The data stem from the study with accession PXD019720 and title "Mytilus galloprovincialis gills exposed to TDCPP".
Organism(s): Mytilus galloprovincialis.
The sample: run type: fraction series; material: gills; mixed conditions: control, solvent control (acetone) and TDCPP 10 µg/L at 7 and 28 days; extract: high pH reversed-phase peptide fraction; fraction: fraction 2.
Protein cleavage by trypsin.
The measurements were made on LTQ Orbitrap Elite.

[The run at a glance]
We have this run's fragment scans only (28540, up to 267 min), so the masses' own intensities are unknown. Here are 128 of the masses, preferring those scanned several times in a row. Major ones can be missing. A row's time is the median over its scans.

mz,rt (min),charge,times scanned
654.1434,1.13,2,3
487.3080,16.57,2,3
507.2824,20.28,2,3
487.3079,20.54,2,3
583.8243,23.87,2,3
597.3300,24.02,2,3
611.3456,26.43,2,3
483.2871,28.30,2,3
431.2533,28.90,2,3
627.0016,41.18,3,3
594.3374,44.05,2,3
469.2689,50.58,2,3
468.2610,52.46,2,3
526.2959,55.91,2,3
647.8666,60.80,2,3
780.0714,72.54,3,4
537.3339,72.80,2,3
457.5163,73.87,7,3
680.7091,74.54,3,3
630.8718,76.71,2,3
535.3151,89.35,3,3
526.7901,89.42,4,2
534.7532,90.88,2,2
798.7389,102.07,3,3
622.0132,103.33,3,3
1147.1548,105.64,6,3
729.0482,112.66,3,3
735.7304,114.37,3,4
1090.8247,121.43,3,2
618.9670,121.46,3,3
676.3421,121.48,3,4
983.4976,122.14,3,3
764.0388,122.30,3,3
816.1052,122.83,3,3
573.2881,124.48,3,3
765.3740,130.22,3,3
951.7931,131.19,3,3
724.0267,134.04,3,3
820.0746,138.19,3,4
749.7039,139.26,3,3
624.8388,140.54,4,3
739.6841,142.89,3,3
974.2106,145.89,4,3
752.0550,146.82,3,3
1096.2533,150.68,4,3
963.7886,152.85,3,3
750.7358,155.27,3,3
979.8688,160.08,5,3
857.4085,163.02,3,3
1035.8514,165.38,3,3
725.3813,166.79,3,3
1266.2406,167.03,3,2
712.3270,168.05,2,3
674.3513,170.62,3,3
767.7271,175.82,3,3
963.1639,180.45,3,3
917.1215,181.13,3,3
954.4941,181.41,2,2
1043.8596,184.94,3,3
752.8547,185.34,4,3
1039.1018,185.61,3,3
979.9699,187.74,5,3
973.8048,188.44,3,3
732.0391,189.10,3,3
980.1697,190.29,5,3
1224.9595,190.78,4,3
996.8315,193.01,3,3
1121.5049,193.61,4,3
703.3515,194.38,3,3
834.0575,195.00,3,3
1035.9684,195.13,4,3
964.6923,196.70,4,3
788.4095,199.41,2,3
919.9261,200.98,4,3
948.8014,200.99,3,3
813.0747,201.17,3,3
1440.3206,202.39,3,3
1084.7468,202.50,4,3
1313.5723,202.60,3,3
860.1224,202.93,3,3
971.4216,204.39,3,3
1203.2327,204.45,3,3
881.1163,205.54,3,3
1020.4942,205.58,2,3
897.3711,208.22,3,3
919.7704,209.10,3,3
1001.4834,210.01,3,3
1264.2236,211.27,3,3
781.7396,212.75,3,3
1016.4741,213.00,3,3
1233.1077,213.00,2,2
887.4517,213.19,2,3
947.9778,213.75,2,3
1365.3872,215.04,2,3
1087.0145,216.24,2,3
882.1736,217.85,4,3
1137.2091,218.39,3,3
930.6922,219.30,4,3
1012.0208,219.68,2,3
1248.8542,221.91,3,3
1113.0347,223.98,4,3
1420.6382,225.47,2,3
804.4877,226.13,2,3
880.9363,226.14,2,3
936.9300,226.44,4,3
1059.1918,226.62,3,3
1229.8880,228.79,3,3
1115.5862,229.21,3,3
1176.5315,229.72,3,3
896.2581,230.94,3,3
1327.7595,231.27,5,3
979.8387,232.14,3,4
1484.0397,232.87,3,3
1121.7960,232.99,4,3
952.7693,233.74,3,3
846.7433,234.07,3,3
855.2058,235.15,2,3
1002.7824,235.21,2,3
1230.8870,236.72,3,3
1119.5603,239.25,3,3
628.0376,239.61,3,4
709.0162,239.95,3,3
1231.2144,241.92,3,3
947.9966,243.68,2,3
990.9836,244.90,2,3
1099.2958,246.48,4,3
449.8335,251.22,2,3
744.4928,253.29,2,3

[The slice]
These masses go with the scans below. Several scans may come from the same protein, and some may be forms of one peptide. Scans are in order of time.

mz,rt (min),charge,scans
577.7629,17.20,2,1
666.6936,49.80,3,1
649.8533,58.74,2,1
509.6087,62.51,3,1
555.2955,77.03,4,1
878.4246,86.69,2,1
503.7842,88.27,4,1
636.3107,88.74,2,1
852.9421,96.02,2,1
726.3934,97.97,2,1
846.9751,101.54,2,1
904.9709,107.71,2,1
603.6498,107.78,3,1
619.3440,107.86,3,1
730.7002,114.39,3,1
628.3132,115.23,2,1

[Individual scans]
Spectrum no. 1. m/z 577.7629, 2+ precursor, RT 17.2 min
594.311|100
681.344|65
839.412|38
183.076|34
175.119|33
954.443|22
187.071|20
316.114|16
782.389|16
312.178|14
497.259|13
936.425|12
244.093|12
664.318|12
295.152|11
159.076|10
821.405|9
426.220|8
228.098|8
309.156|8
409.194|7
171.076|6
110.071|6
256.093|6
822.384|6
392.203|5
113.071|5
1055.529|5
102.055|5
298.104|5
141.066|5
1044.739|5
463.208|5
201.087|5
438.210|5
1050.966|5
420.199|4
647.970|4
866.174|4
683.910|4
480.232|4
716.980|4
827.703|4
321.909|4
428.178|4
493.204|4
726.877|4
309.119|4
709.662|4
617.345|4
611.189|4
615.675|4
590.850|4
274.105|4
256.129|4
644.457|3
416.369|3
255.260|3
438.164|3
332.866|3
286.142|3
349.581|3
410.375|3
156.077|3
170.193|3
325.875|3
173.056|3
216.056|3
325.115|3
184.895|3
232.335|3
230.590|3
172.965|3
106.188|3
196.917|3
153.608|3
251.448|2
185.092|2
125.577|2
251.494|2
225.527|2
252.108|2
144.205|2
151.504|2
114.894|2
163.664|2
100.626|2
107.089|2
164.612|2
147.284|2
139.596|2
Labelled peaks: 102.055 = a1 | 110.071 = Imm-H | 141.066 = internal-GT-H2O | 159.076 = internal-GT | 173.056 = internal-DG | 175.119 = y1 | 183.076 = b2-H2O | 185.092 = internal-SP | 187.071 = internal-AD | 201.087 = b2 | 244.093 = internal-ADG | 252.108 = internal-NH | 256.093 = internal-DGT-H2O | 256.129 = internal-SPA | 274.105 = internal-DGT | 286.142 = internal-TSP | 295.152 = y2-NH3 | 298.104 = b3-H2O | 312.178 = y2 | 316.114 = b3 | 409.194 = y3-NH3 | 420.199 = internal-PANH | 426.220 = y3 | 480.232 = y4-NH3 | 497.259 = y4 | 594.311 = y5 | 664.318 = y6-NH3 | 681.344 = y6 | 782.389 = y7 | 821.405 = y8-H2O | 822.384 = y8-NH3 | 839.412 = y8 | 936.425 = y9-H2O | 954.443 = y9
Proposed peptide: [Acetyl]-SADGTSPANHR
Match confidence: 99%
Protein: Importin subunit alpha (MGAL_10B011158, A0A8B6EZB4)

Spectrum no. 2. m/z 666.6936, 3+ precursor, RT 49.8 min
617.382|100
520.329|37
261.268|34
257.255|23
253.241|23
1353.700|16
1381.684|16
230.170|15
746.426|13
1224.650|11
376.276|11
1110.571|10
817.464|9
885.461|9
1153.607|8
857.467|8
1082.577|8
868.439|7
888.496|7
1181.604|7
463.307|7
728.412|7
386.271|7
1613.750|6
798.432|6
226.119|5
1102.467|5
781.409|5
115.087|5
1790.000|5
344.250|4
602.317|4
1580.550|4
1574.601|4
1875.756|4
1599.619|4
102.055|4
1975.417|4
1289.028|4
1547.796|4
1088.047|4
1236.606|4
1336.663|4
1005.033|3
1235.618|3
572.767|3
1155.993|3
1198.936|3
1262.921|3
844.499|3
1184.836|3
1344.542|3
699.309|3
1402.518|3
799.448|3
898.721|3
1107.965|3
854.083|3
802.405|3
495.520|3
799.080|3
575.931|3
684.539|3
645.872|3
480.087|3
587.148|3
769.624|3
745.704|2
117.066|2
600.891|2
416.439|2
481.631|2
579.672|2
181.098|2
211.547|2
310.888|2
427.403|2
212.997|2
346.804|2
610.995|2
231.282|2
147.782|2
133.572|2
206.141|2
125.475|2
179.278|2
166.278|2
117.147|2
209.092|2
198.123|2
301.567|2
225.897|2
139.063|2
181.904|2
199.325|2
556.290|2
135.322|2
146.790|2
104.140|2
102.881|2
Labelled peaks: 102.055 = Imm-E | 198.123 = internal-PQ-CO | 226.119 = internal-PQ | 230.170 = cleaved tag | 376.276 = y1 | 386.271 = b1 | 463.307 = y2 | 520.329 = y3 | 617.382 = y4 | 728.412 = y5-H2O | 746.426 = y5 | 781.409 = b5-NH3 | 798.432 = b5 | 799.448 = y6-H2O | 817.464 = y6 | 857.467 = a6 | 868.439 = b6-NH3 | 885.461 = b6 | 888.496 = y7 | 1082.577 = a8 | 1110.571 = b8 | 1153.607 = a9 | 1181.604 = b9 | 1235.618 = b10-NH3 | 1353.700 = a11 | 1381.684 = b11
Proposed peptide: [TMT6plex]-RPGEESPQAAEPGSK[TMT6plex]
Match confidence: 99%
Protein: Spermatid perinuclear RNA-binding protein (MGAL_10B087910, A0A8B6ERT9)

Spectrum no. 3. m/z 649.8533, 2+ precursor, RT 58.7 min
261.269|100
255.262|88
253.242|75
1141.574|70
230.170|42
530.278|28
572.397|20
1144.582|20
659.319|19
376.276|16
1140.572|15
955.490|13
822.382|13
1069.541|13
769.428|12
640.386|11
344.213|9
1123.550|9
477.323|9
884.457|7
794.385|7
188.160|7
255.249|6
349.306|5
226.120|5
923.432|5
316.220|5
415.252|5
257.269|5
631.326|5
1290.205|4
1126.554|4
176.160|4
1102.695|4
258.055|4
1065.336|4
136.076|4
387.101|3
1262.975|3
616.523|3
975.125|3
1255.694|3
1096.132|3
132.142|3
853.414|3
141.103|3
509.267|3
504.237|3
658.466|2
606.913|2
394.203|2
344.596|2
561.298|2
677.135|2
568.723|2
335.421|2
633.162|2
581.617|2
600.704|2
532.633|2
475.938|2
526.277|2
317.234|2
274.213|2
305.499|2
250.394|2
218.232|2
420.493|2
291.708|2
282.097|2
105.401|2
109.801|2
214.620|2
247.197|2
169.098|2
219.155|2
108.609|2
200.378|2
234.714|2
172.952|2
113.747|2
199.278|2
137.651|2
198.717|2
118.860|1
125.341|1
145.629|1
Labelled peaks: 136.076 = Imm-Y | 230.170 = cleaved tag | 316.220 = a1 | 344.213 = b1 | 376.276 = y1 | 415.252 = b2 | 477.323 = y2 | 530.278 = b3 | 631.326 = a4 | 640.386 = y3 | 659.319 = b4 | 769.428 = y4 | 794.385 = a5 | 822.382 = b5 | 884.457 = y5 | 923.432 = b6 | 955.490 = y6
Proposed peptide: [TMT6plex]-NADEYTK[TMT6plex]
Match confidence: 98%
Protein: E2 ubiquitin-conjugating enzyme (MGAL_10B004795, A0A8B6HL49)

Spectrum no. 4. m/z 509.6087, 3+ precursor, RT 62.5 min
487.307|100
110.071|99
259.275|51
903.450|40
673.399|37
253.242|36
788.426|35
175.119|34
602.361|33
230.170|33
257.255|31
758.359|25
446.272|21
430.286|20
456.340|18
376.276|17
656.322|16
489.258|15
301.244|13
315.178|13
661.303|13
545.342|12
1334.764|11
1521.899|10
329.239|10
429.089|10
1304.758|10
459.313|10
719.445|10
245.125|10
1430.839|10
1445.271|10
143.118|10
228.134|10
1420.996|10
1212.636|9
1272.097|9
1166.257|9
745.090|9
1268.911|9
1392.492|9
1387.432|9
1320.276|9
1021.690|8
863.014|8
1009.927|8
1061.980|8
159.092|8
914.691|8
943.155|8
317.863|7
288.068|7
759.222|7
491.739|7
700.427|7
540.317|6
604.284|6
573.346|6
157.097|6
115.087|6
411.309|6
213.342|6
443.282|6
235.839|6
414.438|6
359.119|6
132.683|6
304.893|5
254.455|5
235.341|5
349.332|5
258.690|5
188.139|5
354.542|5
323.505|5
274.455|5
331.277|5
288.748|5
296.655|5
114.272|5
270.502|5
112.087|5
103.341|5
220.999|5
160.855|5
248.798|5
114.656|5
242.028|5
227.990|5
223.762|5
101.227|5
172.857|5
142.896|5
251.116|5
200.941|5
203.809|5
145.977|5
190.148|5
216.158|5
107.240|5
Labelled peaks: 110.071 = Imm-H | 112.087 = Imm-R-NH3 | 175.119 = y1 | 228.134 = internal-AGV | 230.170 = cleaved tag | 245.125 = y2-NH3 | 301.244 = a1 | 329.239 = b1 | 359.119 = internal-DDAG | 430.286 = b2 | 446.272 = y4 | 459.313 = a3 | 487.307 = b3 | 491.739 = b8++ | 545.342 = y5 | 602.361 = y6 | 673.399 = y7 | 788.426 = y8 | 903.450 = y9
Proposed peptide: [TMT6plex]-VTGHDDAGVALSR
Match confidence: 99%
Protein: UDP-glucose:glycoprotein glucosyltransferase (MGAL_10B055210, A0A8B6CDP2)

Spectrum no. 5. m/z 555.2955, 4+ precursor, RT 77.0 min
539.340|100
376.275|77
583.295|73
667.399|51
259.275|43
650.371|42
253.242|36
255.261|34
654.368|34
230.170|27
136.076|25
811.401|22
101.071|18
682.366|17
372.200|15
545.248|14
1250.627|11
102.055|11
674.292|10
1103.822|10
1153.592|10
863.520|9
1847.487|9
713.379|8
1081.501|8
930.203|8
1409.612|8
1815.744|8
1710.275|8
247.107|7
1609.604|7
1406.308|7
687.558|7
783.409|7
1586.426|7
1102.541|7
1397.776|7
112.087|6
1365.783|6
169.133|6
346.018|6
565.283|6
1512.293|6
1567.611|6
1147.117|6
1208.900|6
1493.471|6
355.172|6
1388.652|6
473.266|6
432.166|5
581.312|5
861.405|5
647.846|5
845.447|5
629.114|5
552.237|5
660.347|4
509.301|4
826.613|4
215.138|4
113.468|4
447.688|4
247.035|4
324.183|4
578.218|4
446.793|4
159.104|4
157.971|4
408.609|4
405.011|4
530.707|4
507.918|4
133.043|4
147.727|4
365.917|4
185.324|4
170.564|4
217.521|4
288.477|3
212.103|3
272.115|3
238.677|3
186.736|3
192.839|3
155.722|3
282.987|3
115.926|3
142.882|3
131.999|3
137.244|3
Labelled peaks: 101.071 = Imm-Q | 102.055 = Imm-E | 112.087 = Imm-R-NH3 | 133.043 = Imm-C(cam) | 136.076 = Imm-Y | 212.103 = internal-PN | 230.170 = cleaved tag | 355.172 = b3-NH3 | 372.200 = b3 | 376.275 = y1 | 432.166 = internal-C[Carbamidomethyl]RD | 539.340 = y2 | 545.248 = internal-LC[Carbamidomethyl]RD | 565.283 = b5-H2O | 583.295 = b5 | 647.846 = y8++ | 650.371 = y3-NH3 | 654.368 = a6 | 667.399 = y3 | 682.366 = b6 | 783.409 = a7 | 811.401 = b7 | 863.520 = y5
Proposed peptide: TNRPNVELC[Carbamidomethyl]RDPVQYK[TMT6plex]
Match confidence: 99%
Protein: Tektin (MGAL_10B025588, A0A8B6GPN2)

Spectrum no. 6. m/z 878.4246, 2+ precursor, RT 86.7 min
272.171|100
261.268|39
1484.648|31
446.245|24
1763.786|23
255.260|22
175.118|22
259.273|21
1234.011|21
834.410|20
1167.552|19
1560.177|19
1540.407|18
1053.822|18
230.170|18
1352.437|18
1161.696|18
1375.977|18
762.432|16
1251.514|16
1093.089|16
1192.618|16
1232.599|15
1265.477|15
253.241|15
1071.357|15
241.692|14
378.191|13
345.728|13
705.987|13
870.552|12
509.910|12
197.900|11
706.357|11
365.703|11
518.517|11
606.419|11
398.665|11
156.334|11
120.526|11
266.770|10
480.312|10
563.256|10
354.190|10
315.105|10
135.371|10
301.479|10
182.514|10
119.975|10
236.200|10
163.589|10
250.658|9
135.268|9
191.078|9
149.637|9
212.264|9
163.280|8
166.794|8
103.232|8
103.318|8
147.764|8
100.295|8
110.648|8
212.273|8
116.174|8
Labelled peaks: 175.118 = y1 | 230.170 = cleaved tag | 272.171 = y2 | 446.245 = b2 | 706.357 = b4 | 834.410 = b5 | 1167.552 = b8
Proposed peptide: [TMT6plex]-ESPYQTMTTTDPR
Match confidence: 80%
Protein: Uncharacterized protein (MGAL_10B075731, A0A8B6HFP0), if the peptide is right

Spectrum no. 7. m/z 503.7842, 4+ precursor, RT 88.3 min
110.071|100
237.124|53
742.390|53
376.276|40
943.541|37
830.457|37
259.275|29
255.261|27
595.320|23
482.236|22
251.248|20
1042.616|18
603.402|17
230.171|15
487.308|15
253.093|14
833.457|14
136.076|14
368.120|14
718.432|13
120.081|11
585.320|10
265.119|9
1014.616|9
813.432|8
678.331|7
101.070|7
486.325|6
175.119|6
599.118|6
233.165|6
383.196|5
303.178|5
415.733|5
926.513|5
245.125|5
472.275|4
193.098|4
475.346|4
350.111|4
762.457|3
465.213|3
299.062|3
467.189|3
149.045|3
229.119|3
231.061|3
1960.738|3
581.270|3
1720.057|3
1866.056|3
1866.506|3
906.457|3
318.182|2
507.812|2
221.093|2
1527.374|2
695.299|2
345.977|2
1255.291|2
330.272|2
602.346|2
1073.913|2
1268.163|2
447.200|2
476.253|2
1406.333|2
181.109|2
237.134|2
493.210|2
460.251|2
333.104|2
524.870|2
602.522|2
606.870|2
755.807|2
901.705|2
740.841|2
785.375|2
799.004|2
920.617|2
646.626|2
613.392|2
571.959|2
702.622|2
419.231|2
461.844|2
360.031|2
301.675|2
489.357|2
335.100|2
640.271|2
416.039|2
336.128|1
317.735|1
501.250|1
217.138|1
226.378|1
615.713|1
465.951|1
Labelled peaks: 101.070 = Imm-Q | 110.071 = Imm-H | 230.171 = cleaved tag | 301.675 = b3++ | 368.120 = internal-HDD | 376.276 = y1 | 415.733 = b5++ | 467.189 = internal-VHDD | 472.275 = b6++ | 486.325 = y2-H2O | 487.308 = y2-NH3 | 585.320 = b3-NH3 | 602.346 = b3 | 603.402 = y3 | 718.432 = y4 | 813.432 = b5-NH3 | 830.457 = b5 | 833.457 = y5 | 926.513 = b6-NH3 | 943.541 = b6 | 1014.616 = a7 | 1042.616 = b7
Proposed peptide: [TMT6plex]-RTDIDLVHDDVQK[TMT6plex]
Match confidence: 99%
Protein: Tektin (MGAL_10B025588, A0A8B6GPN2)

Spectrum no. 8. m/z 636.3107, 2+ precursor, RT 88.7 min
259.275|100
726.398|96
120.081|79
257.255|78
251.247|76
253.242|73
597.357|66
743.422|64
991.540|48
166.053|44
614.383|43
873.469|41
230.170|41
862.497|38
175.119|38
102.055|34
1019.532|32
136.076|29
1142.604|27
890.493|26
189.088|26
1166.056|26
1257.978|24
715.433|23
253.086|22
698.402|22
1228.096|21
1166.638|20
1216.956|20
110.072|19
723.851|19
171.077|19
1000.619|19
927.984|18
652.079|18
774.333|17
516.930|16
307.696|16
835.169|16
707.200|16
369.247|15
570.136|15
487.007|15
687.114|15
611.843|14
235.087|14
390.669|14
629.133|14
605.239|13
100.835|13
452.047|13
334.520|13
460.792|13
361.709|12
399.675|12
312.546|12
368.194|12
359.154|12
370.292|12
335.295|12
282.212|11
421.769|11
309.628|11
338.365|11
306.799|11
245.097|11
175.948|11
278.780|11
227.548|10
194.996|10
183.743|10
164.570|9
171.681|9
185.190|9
Labelled peaks: 102.055 = Imm-E | 120.081 = Imm-F | 166.053 = y1 | 189.088 = y2-CH4SO | 230.170 = cleaved tag | 253.086 = y2 | 597.357 = b3-NH3 | 614.383 = b3 | 715.433 = a4 | 726.398 = b4-NH3 | 743.422 = b4 | 862.497 = a5 | 873.469 = b5-NH3 | 890.493 = b5 | 991.540 = a6 | 1019.532 = b6
Proposed peptide: [TMT6plex]-RIDEFESM[Oxidation]
Match confidence: 98%
Protein: Radixin (MGAL_10B004859, A0A8B6D723)

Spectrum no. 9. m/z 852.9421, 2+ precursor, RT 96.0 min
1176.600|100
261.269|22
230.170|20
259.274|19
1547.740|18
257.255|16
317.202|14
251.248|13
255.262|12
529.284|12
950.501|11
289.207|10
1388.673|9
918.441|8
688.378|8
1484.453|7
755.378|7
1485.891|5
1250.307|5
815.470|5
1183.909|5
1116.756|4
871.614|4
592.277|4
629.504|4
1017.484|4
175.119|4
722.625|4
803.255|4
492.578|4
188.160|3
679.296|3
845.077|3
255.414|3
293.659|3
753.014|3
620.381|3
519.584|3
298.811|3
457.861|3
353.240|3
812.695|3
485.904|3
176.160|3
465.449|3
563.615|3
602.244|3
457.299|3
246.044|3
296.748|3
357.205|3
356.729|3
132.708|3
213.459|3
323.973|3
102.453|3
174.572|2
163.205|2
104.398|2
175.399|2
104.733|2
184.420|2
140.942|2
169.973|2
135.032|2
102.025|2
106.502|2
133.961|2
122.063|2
Labelled peaks: 175.119 = y1 | 230.170 = cleaved tag | 289.207 = a1 | 317.202 = b1 | 529.284 = b3 | 602.244 = internal-PDPEY | 688.378 = y6 | 755.378 = b5 | 918.441 = b6 | 950.501 = y8 | 1176.600 = y10 | 1388.673 = y12
Proposed peptide: [TMT6plex]-SPDPEYVSNQALR
Match confidence: 98%
Protein: Maestro heat-like repeat-containing protein family member 1 (MGAL_10B034586, A0A8B6GHN6)

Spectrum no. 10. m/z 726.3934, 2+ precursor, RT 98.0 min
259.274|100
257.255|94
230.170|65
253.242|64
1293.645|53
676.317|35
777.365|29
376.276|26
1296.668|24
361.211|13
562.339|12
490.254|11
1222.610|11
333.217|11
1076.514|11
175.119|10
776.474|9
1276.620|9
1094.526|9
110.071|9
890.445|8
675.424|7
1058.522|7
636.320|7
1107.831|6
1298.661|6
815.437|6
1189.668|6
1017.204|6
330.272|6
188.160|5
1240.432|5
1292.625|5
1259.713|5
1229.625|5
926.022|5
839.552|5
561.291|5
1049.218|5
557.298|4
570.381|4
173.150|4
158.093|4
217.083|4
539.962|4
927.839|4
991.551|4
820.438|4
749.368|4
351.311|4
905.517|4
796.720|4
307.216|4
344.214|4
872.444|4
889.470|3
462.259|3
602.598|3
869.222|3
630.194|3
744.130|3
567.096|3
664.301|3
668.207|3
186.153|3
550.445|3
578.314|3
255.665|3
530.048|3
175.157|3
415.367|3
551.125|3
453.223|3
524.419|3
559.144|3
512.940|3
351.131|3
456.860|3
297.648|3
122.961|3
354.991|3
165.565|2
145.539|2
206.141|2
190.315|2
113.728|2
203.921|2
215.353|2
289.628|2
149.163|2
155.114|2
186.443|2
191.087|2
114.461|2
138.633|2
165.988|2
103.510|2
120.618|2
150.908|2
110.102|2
Labelled peaks: 230.170 = cleaved tag | 333.217 = a1 | 361.211 = b1 | 376.276 = y1 | 462.259 = a2 | 490.254 = b2 | 561.291 = b3 | 562.339 = y3 | 675.424 = y4 | 676.317 = b4 | 749.368 = a5 | 776.474 = y5 | 777.365 = b5 | 872.444 = b6-H2O | 890.445 = b6 | 1076.514 = b8
Proposed peptide: [TMT6plex]-MEADTIADK[TMT6plex]
Match confidence: 99%
Protein: Coiled-coil domain-containing protein 170 (MGAL_10B083858, A0A8B6BSQ3)

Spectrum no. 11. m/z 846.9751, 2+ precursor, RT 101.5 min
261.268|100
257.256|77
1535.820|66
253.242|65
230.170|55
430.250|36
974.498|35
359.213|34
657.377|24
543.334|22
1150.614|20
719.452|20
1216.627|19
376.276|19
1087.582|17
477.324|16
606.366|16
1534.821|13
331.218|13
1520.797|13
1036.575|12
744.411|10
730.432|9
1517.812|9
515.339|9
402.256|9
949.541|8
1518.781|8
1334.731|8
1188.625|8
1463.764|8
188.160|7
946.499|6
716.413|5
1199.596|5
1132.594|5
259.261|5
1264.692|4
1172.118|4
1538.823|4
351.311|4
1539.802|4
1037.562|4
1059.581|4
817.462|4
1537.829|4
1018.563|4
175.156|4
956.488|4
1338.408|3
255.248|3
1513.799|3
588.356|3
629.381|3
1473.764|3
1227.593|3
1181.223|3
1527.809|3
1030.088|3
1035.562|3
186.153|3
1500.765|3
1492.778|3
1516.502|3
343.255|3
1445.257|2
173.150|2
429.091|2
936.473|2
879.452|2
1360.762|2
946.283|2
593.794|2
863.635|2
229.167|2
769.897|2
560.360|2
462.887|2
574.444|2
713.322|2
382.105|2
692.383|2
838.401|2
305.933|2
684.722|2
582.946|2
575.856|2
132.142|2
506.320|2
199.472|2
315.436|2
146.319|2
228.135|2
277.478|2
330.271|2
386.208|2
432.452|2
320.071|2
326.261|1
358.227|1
Labelled peaks: 230.170 = cleaved tag | 331.218 = a1 | 359.213 = b1 | 376.276 = y1 | 402.256 = a2 | 430.250 = b2 | 477.324 = y2 | 515.339 = a3 | 543.334 = b3 | 588.356 = y3-H2O | 606.366 = y3 | 629.381 = a4 | 657.377 = b4 | 716.413 = a5 | 719.452 = y4 | 744.411 = b5 | 946.499 = a7 | 949.541 = y6 | 956.488 = b7-H2O | 974.498 = b7 | 1018.563 = y7-H2O | 1036.575 = y7 | 1087.582 = b8 | 1150.614 = y8 | 1188.625 = a9 | 1199.596 = b9-NH3 | 1216.627 = b9 | 1334.731 = y10
Proposed peptide: [TMT6plex]-EALNSTELETK[TMT6plex]
Match confidence: 99%
Protein: Coiled-coil domain-containing protein 170 (MGAL_10B083858, A0A8B6BSQ3)

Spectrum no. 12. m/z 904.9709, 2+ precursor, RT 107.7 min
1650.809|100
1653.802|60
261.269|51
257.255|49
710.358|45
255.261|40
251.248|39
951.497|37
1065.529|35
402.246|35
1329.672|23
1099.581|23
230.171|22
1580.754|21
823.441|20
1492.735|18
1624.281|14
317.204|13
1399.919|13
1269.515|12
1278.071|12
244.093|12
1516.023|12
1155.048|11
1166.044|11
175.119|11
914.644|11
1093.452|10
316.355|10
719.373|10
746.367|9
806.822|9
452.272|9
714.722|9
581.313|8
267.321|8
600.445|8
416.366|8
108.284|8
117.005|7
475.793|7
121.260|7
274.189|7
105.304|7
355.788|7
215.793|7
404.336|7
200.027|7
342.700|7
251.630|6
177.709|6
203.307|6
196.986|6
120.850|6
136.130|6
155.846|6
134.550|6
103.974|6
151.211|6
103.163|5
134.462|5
Labelled peaks: 175.119 = y1 | 230.171 = cleaved tag | 274.189 = y2 | 317.204 = b1 | 402.246 = y3 | 452.272 = a2 | 581.313 = b3 | 710.358 = b4 | 823.441 = b5 | 951.497 = b6 | 1065.529 = b7 | 1099.581 = y9 | 1329.672 = y11 | 1492.735 = y12
Proposed peptide: [TMT6plex]-SYTELQNVQDQVR
Match confidence: 99%
Protein: Coiled-coil domain-containing protein 170 (MGAL_10B083858, A0A8B6BSQ3)

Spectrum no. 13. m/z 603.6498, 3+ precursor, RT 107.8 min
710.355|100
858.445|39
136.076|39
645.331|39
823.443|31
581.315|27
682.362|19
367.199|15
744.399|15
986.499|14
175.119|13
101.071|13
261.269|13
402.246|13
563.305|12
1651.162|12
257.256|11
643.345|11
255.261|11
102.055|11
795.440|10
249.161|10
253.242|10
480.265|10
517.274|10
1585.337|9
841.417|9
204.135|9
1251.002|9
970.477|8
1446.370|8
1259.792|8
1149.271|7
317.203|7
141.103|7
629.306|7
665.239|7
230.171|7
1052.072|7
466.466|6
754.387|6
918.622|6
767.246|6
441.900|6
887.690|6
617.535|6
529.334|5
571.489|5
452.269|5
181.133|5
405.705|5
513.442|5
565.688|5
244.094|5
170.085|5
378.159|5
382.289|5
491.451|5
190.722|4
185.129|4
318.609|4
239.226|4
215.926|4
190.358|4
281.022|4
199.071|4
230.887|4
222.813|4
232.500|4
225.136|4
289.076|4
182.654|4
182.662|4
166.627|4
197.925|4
The same neutral mass as scan 12, at another charge and at about the same time. Recurring here: that scan's b1, b3, b4, b5, y1 and y3.
Labelled peaks: 101.071 = Imm-Q | 102.055 = Imm-E | 136.076 = Imm-Y | 175.119 = y1 | 230.171 = cleaved tag | 244.094 = internal-QD | 317.203 = b1 | 402.246 = y3 | 452.269 = a2 | 480.265 = b2 | 517.274 = y4 | 563.305 = b3-H2O | 581.315 = b3 | 645.331 = y5 | 682.362 = a4 | 710.355 = b4 | 744.399 = y6 | 795.440 = a5 | 823.443 = b5 | 841.417 = y7-NH3 | 858.445 = y7 | 986.499 = y8
Proposed peptide: [TMT6plex]-SYTELQNVQDQVR
Match confidence: 99%
Protein: Coiled-coil domain-containing protein 170 (MGAL_10B083858, A0A8B6BSQ3)

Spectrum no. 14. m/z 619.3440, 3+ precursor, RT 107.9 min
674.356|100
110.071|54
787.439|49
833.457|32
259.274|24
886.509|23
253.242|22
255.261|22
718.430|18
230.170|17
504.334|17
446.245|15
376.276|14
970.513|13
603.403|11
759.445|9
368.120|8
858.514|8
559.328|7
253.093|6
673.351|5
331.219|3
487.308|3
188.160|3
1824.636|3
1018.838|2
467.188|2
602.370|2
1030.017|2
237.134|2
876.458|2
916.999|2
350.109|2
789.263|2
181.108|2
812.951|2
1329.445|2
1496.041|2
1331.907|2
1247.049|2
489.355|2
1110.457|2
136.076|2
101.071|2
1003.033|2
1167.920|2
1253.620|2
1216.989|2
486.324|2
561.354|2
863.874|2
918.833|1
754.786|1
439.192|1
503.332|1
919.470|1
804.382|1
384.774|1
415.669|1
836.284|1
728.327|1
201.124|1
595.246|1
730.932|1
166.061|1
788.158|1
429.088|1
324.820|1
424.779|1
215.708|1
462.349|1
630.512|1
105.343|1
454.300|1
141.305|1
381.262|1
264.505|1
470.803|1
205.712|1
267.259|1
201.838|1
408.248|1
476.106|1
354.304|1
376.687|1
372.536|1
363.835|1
Compared with scan 7, this peptide measures about 156.10 Da lighter. Recurring here: scan 7's y1, y3, y4 and y5. Shifted by that mass: scan 7's b3 to 446.245 (b2 here), b5 to 674.356 (b4 here), b6 to 787.439 (b5 here), b7 to 886.509 (b6 here).
Labelled peaks: 101.071 = Imm-Q | 110.071 = Imm-H | 230.170 = cleaved tag | 237.134 = internal-VH | 253.093 = internal-HD | 331.219 = b1 | 368.120 = internal-HDD | 376.276 = y1 | 446.245 = b2 | 467.188 = internal-VHDD | 486.324 = y2-H2O | 487.308 = y2-NH3 | 504.334 = y2 | 559.328 = b3 | 603.403 = y3 | 674.356 = b4 | 718.430 = y4 | 759.445 = a5 | 787.439 = b5 | 833.457 = y5 | 858.514 = a6 | 886.509 = b6 | 970.513 = y6 | 1253.620 = b9
Proposed peptide: [TMT6plex]-TDIDLVHDDVQK[TMT6plex]
Match confidence: 99%
Protein: Tektin (MGAL_10B025588, A0A8B6GPN2)

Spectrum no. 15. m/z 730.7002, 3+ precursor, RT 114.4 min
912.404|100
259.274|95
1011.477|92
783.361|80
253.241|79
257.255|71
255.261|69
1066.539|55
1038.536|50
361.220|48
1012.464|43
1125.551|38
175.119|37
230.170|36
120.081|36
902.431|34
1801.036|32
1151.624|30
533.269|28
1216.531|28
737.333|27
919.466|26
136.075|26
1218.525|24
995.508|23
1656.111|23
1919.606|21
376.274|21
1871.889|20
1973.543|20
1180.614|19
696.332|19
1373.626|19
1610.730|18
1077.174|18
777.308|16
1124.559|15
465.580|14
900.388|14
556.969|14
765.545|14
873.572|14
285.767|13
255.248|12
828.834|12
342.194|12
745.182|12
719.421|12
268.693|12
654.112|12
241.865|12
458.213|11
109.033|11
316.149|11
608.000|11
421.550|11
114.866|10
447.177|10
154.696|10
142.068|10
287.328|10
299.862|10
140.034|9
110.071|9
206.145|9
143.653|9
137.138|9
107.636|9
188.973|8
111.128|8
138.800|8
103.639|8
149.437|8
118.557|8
Labelled peaks: 120.081 = Imm-F | 136.075 = Imm-Y | 175.119 = y1 | 230.170 = cleaved tag | 316.149 = internal-VES | 361.220 = y3 | 533.269 = y5 | 696.332 = y6 | 783.361 = y7 | 912.404 = y8 | 919.466 = b6 | 1011.477 = y9 | 1038.536 = a7 | 1066.539 = b7 | 1124.559 = y10
Proposed peptide: [TMT6plex]-ERTDTSFIVESYGDSVR
Match confidence: 99%
Protein: Uncharacterized protein (MGAL_10B007170, A0A8B6D801)

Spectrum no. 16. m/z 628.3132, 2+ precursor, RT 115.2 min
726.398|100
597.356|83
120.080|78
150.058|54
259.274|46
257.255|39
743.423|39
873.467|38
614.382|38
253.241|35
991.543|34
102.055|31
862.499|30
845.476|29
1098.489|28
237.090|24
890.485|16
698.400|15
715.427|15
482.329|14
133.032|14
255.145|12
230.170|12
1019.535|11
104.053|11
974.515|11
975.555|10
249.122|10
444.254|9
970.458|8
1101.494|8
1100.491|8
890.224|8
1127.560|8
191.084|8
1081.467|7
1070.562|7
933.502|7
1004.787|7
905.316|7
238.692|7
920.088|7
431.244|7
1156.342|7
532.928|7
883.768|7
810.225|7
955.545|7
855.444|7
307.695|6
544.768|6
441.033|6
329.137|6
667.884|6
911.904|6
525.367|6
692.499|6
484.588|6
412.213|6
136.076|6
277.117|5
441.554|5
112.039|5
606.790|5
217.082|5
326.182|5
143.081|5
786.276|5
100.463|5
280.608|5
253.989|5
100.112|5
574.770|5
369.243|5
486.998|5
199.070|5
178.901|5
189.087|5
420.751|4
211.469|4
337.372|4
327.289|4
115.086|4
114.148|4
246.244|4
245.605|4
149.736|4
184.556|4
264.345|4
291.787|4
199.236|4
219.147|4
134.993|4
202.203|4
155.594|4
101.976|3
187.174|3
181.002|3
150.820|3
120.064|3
Against scan 8, this peptide measures about 15.99 Da lighter. The peaks in common include scan 8's b3, b4, b5 and b6. Moved by the same mass: that scan's y1 to 150.058, y2 to 237.090.
Labelled peaks: 102.055 = Imm-E | 104.053 = Imm-M | 120.080 = Imm-F | 150.058 = y1 | 230.170 = cleaved tag | 237.090 = y2 | 482.329 = b2-NH3 | 597.356 = b3-NH3 | 614.382 = b3 | 715.427 = a4 | 726.398 = b4-NH3 | 743.423 = b4 | 862.499 = a5 | 873.467 = b5-NH3 | 890.485 = b5 | 991.543 = a6 | 1019.535 = b6
Proposed peptide: [TMT6plex]-RIDEFESM
Match confidence: 95%
Protein: Radixin (MGAL_10B004859, A0A8B6D723)

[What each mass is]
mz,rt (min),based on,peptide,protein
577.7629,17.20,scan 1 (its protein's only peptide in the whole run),[Acetyl]-SADGTSPANHR,Importin subunit alpha (A0A8B6EZB4) (rests on one peptide)
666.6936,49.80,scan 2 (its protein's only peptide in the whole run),[TMT6plex]-RPGEESPQAAEPGSK[TMT6plex],Spermatid perinuclear RNA-binding protein (A0A8B6ERT9) (rests on one peptide)
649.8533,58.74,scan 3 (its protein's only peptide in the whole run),[TMT6plex]-NADEYTK[TMT6plex],E2 ubiquitin-conjugating enzyme (A0A8B6HL49) (rests on one peptide)
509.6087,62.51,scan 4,[TMT6plex]-VTGHDDAGVALSR,UDP-glucose:glycoprotein glucosyltransferase (A0A8B6CDP2)
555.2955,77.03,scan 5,TNRPNVELC[Carbamidomethyl]RDPVQYK[TMT6plex],Tektin (A0A8B6GPN2)
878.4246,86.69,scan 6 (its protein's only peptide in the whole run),[TMT6plex]-ESPYQTMTTTDPR (uncertain),"Uncharacterized protein (A0A8B6HFP0), if the peptide is right (rests on one peptide)"
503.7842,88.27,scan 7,[TMT6plex]-RTDIDLVHDDVQK[TMT6plex],Tektin (A0A8B6GPN2)
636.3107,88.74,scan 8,[TMT6plex]-RIDEFESM[Oxidation],Radixin (A0A8B6D723)
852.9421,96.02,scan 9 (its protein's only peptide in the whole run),[TMT6plex]-SPDPEYVSNQALR,Maestro heat-like repeat-containing protein family member 1 (A0A8B6GHN6) (rests on one peptide)
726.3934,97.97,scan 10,[TMT6plex]-MEADTIADK[TMT6plex],Coiled-coil domain-containing protein 170 (A0A8B6BSQ3)
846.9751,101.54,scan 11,[TMT6plex]-EALNSTELETK[TMT6plex],Coiled-coil domain-containing protein 170 (A0A8B6BSQ3)
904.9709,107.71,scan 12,[TMT6plex]-SYTELQNVQDQVR,Coiled-coil domain-containing protein 170 (A0A8B6BSQ3)
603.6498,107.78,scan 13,[TMT6plex]-SYTELQNVQDQVR,Coiled-coil domain-containing protein 170 (A0A8B6BSQ3)
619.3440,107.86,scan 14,[TMT6plex]-TDIDLVHDDVQK[TMT6plex],Tektin (A0A8B6GPN2)
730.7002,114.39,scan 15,[TMT6plex]-ERTDTSFIVESYGDSVR,Uncharacterized protein (A0A8B6D801)
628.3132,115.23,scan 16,[TMT6plex]-RIDEFESM,Radixin (A0A8B6D723)

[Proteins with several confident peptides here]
- Scans 5, 7 and 14: 3 peptides of Tektin (MGAL_10B025588, A0A8B6GPN2). These scans cover residues 122-134 and 321-336 of its 402 residues.
- Scans 10, 11, 12 and 13: 3 peptides of Coiled-coil domain-containing protein 170 (MGAL_10B083858, A0A8B6BSQ3). These scans cover residues 83-95, 320-330 and 576-584 of its 861 residues.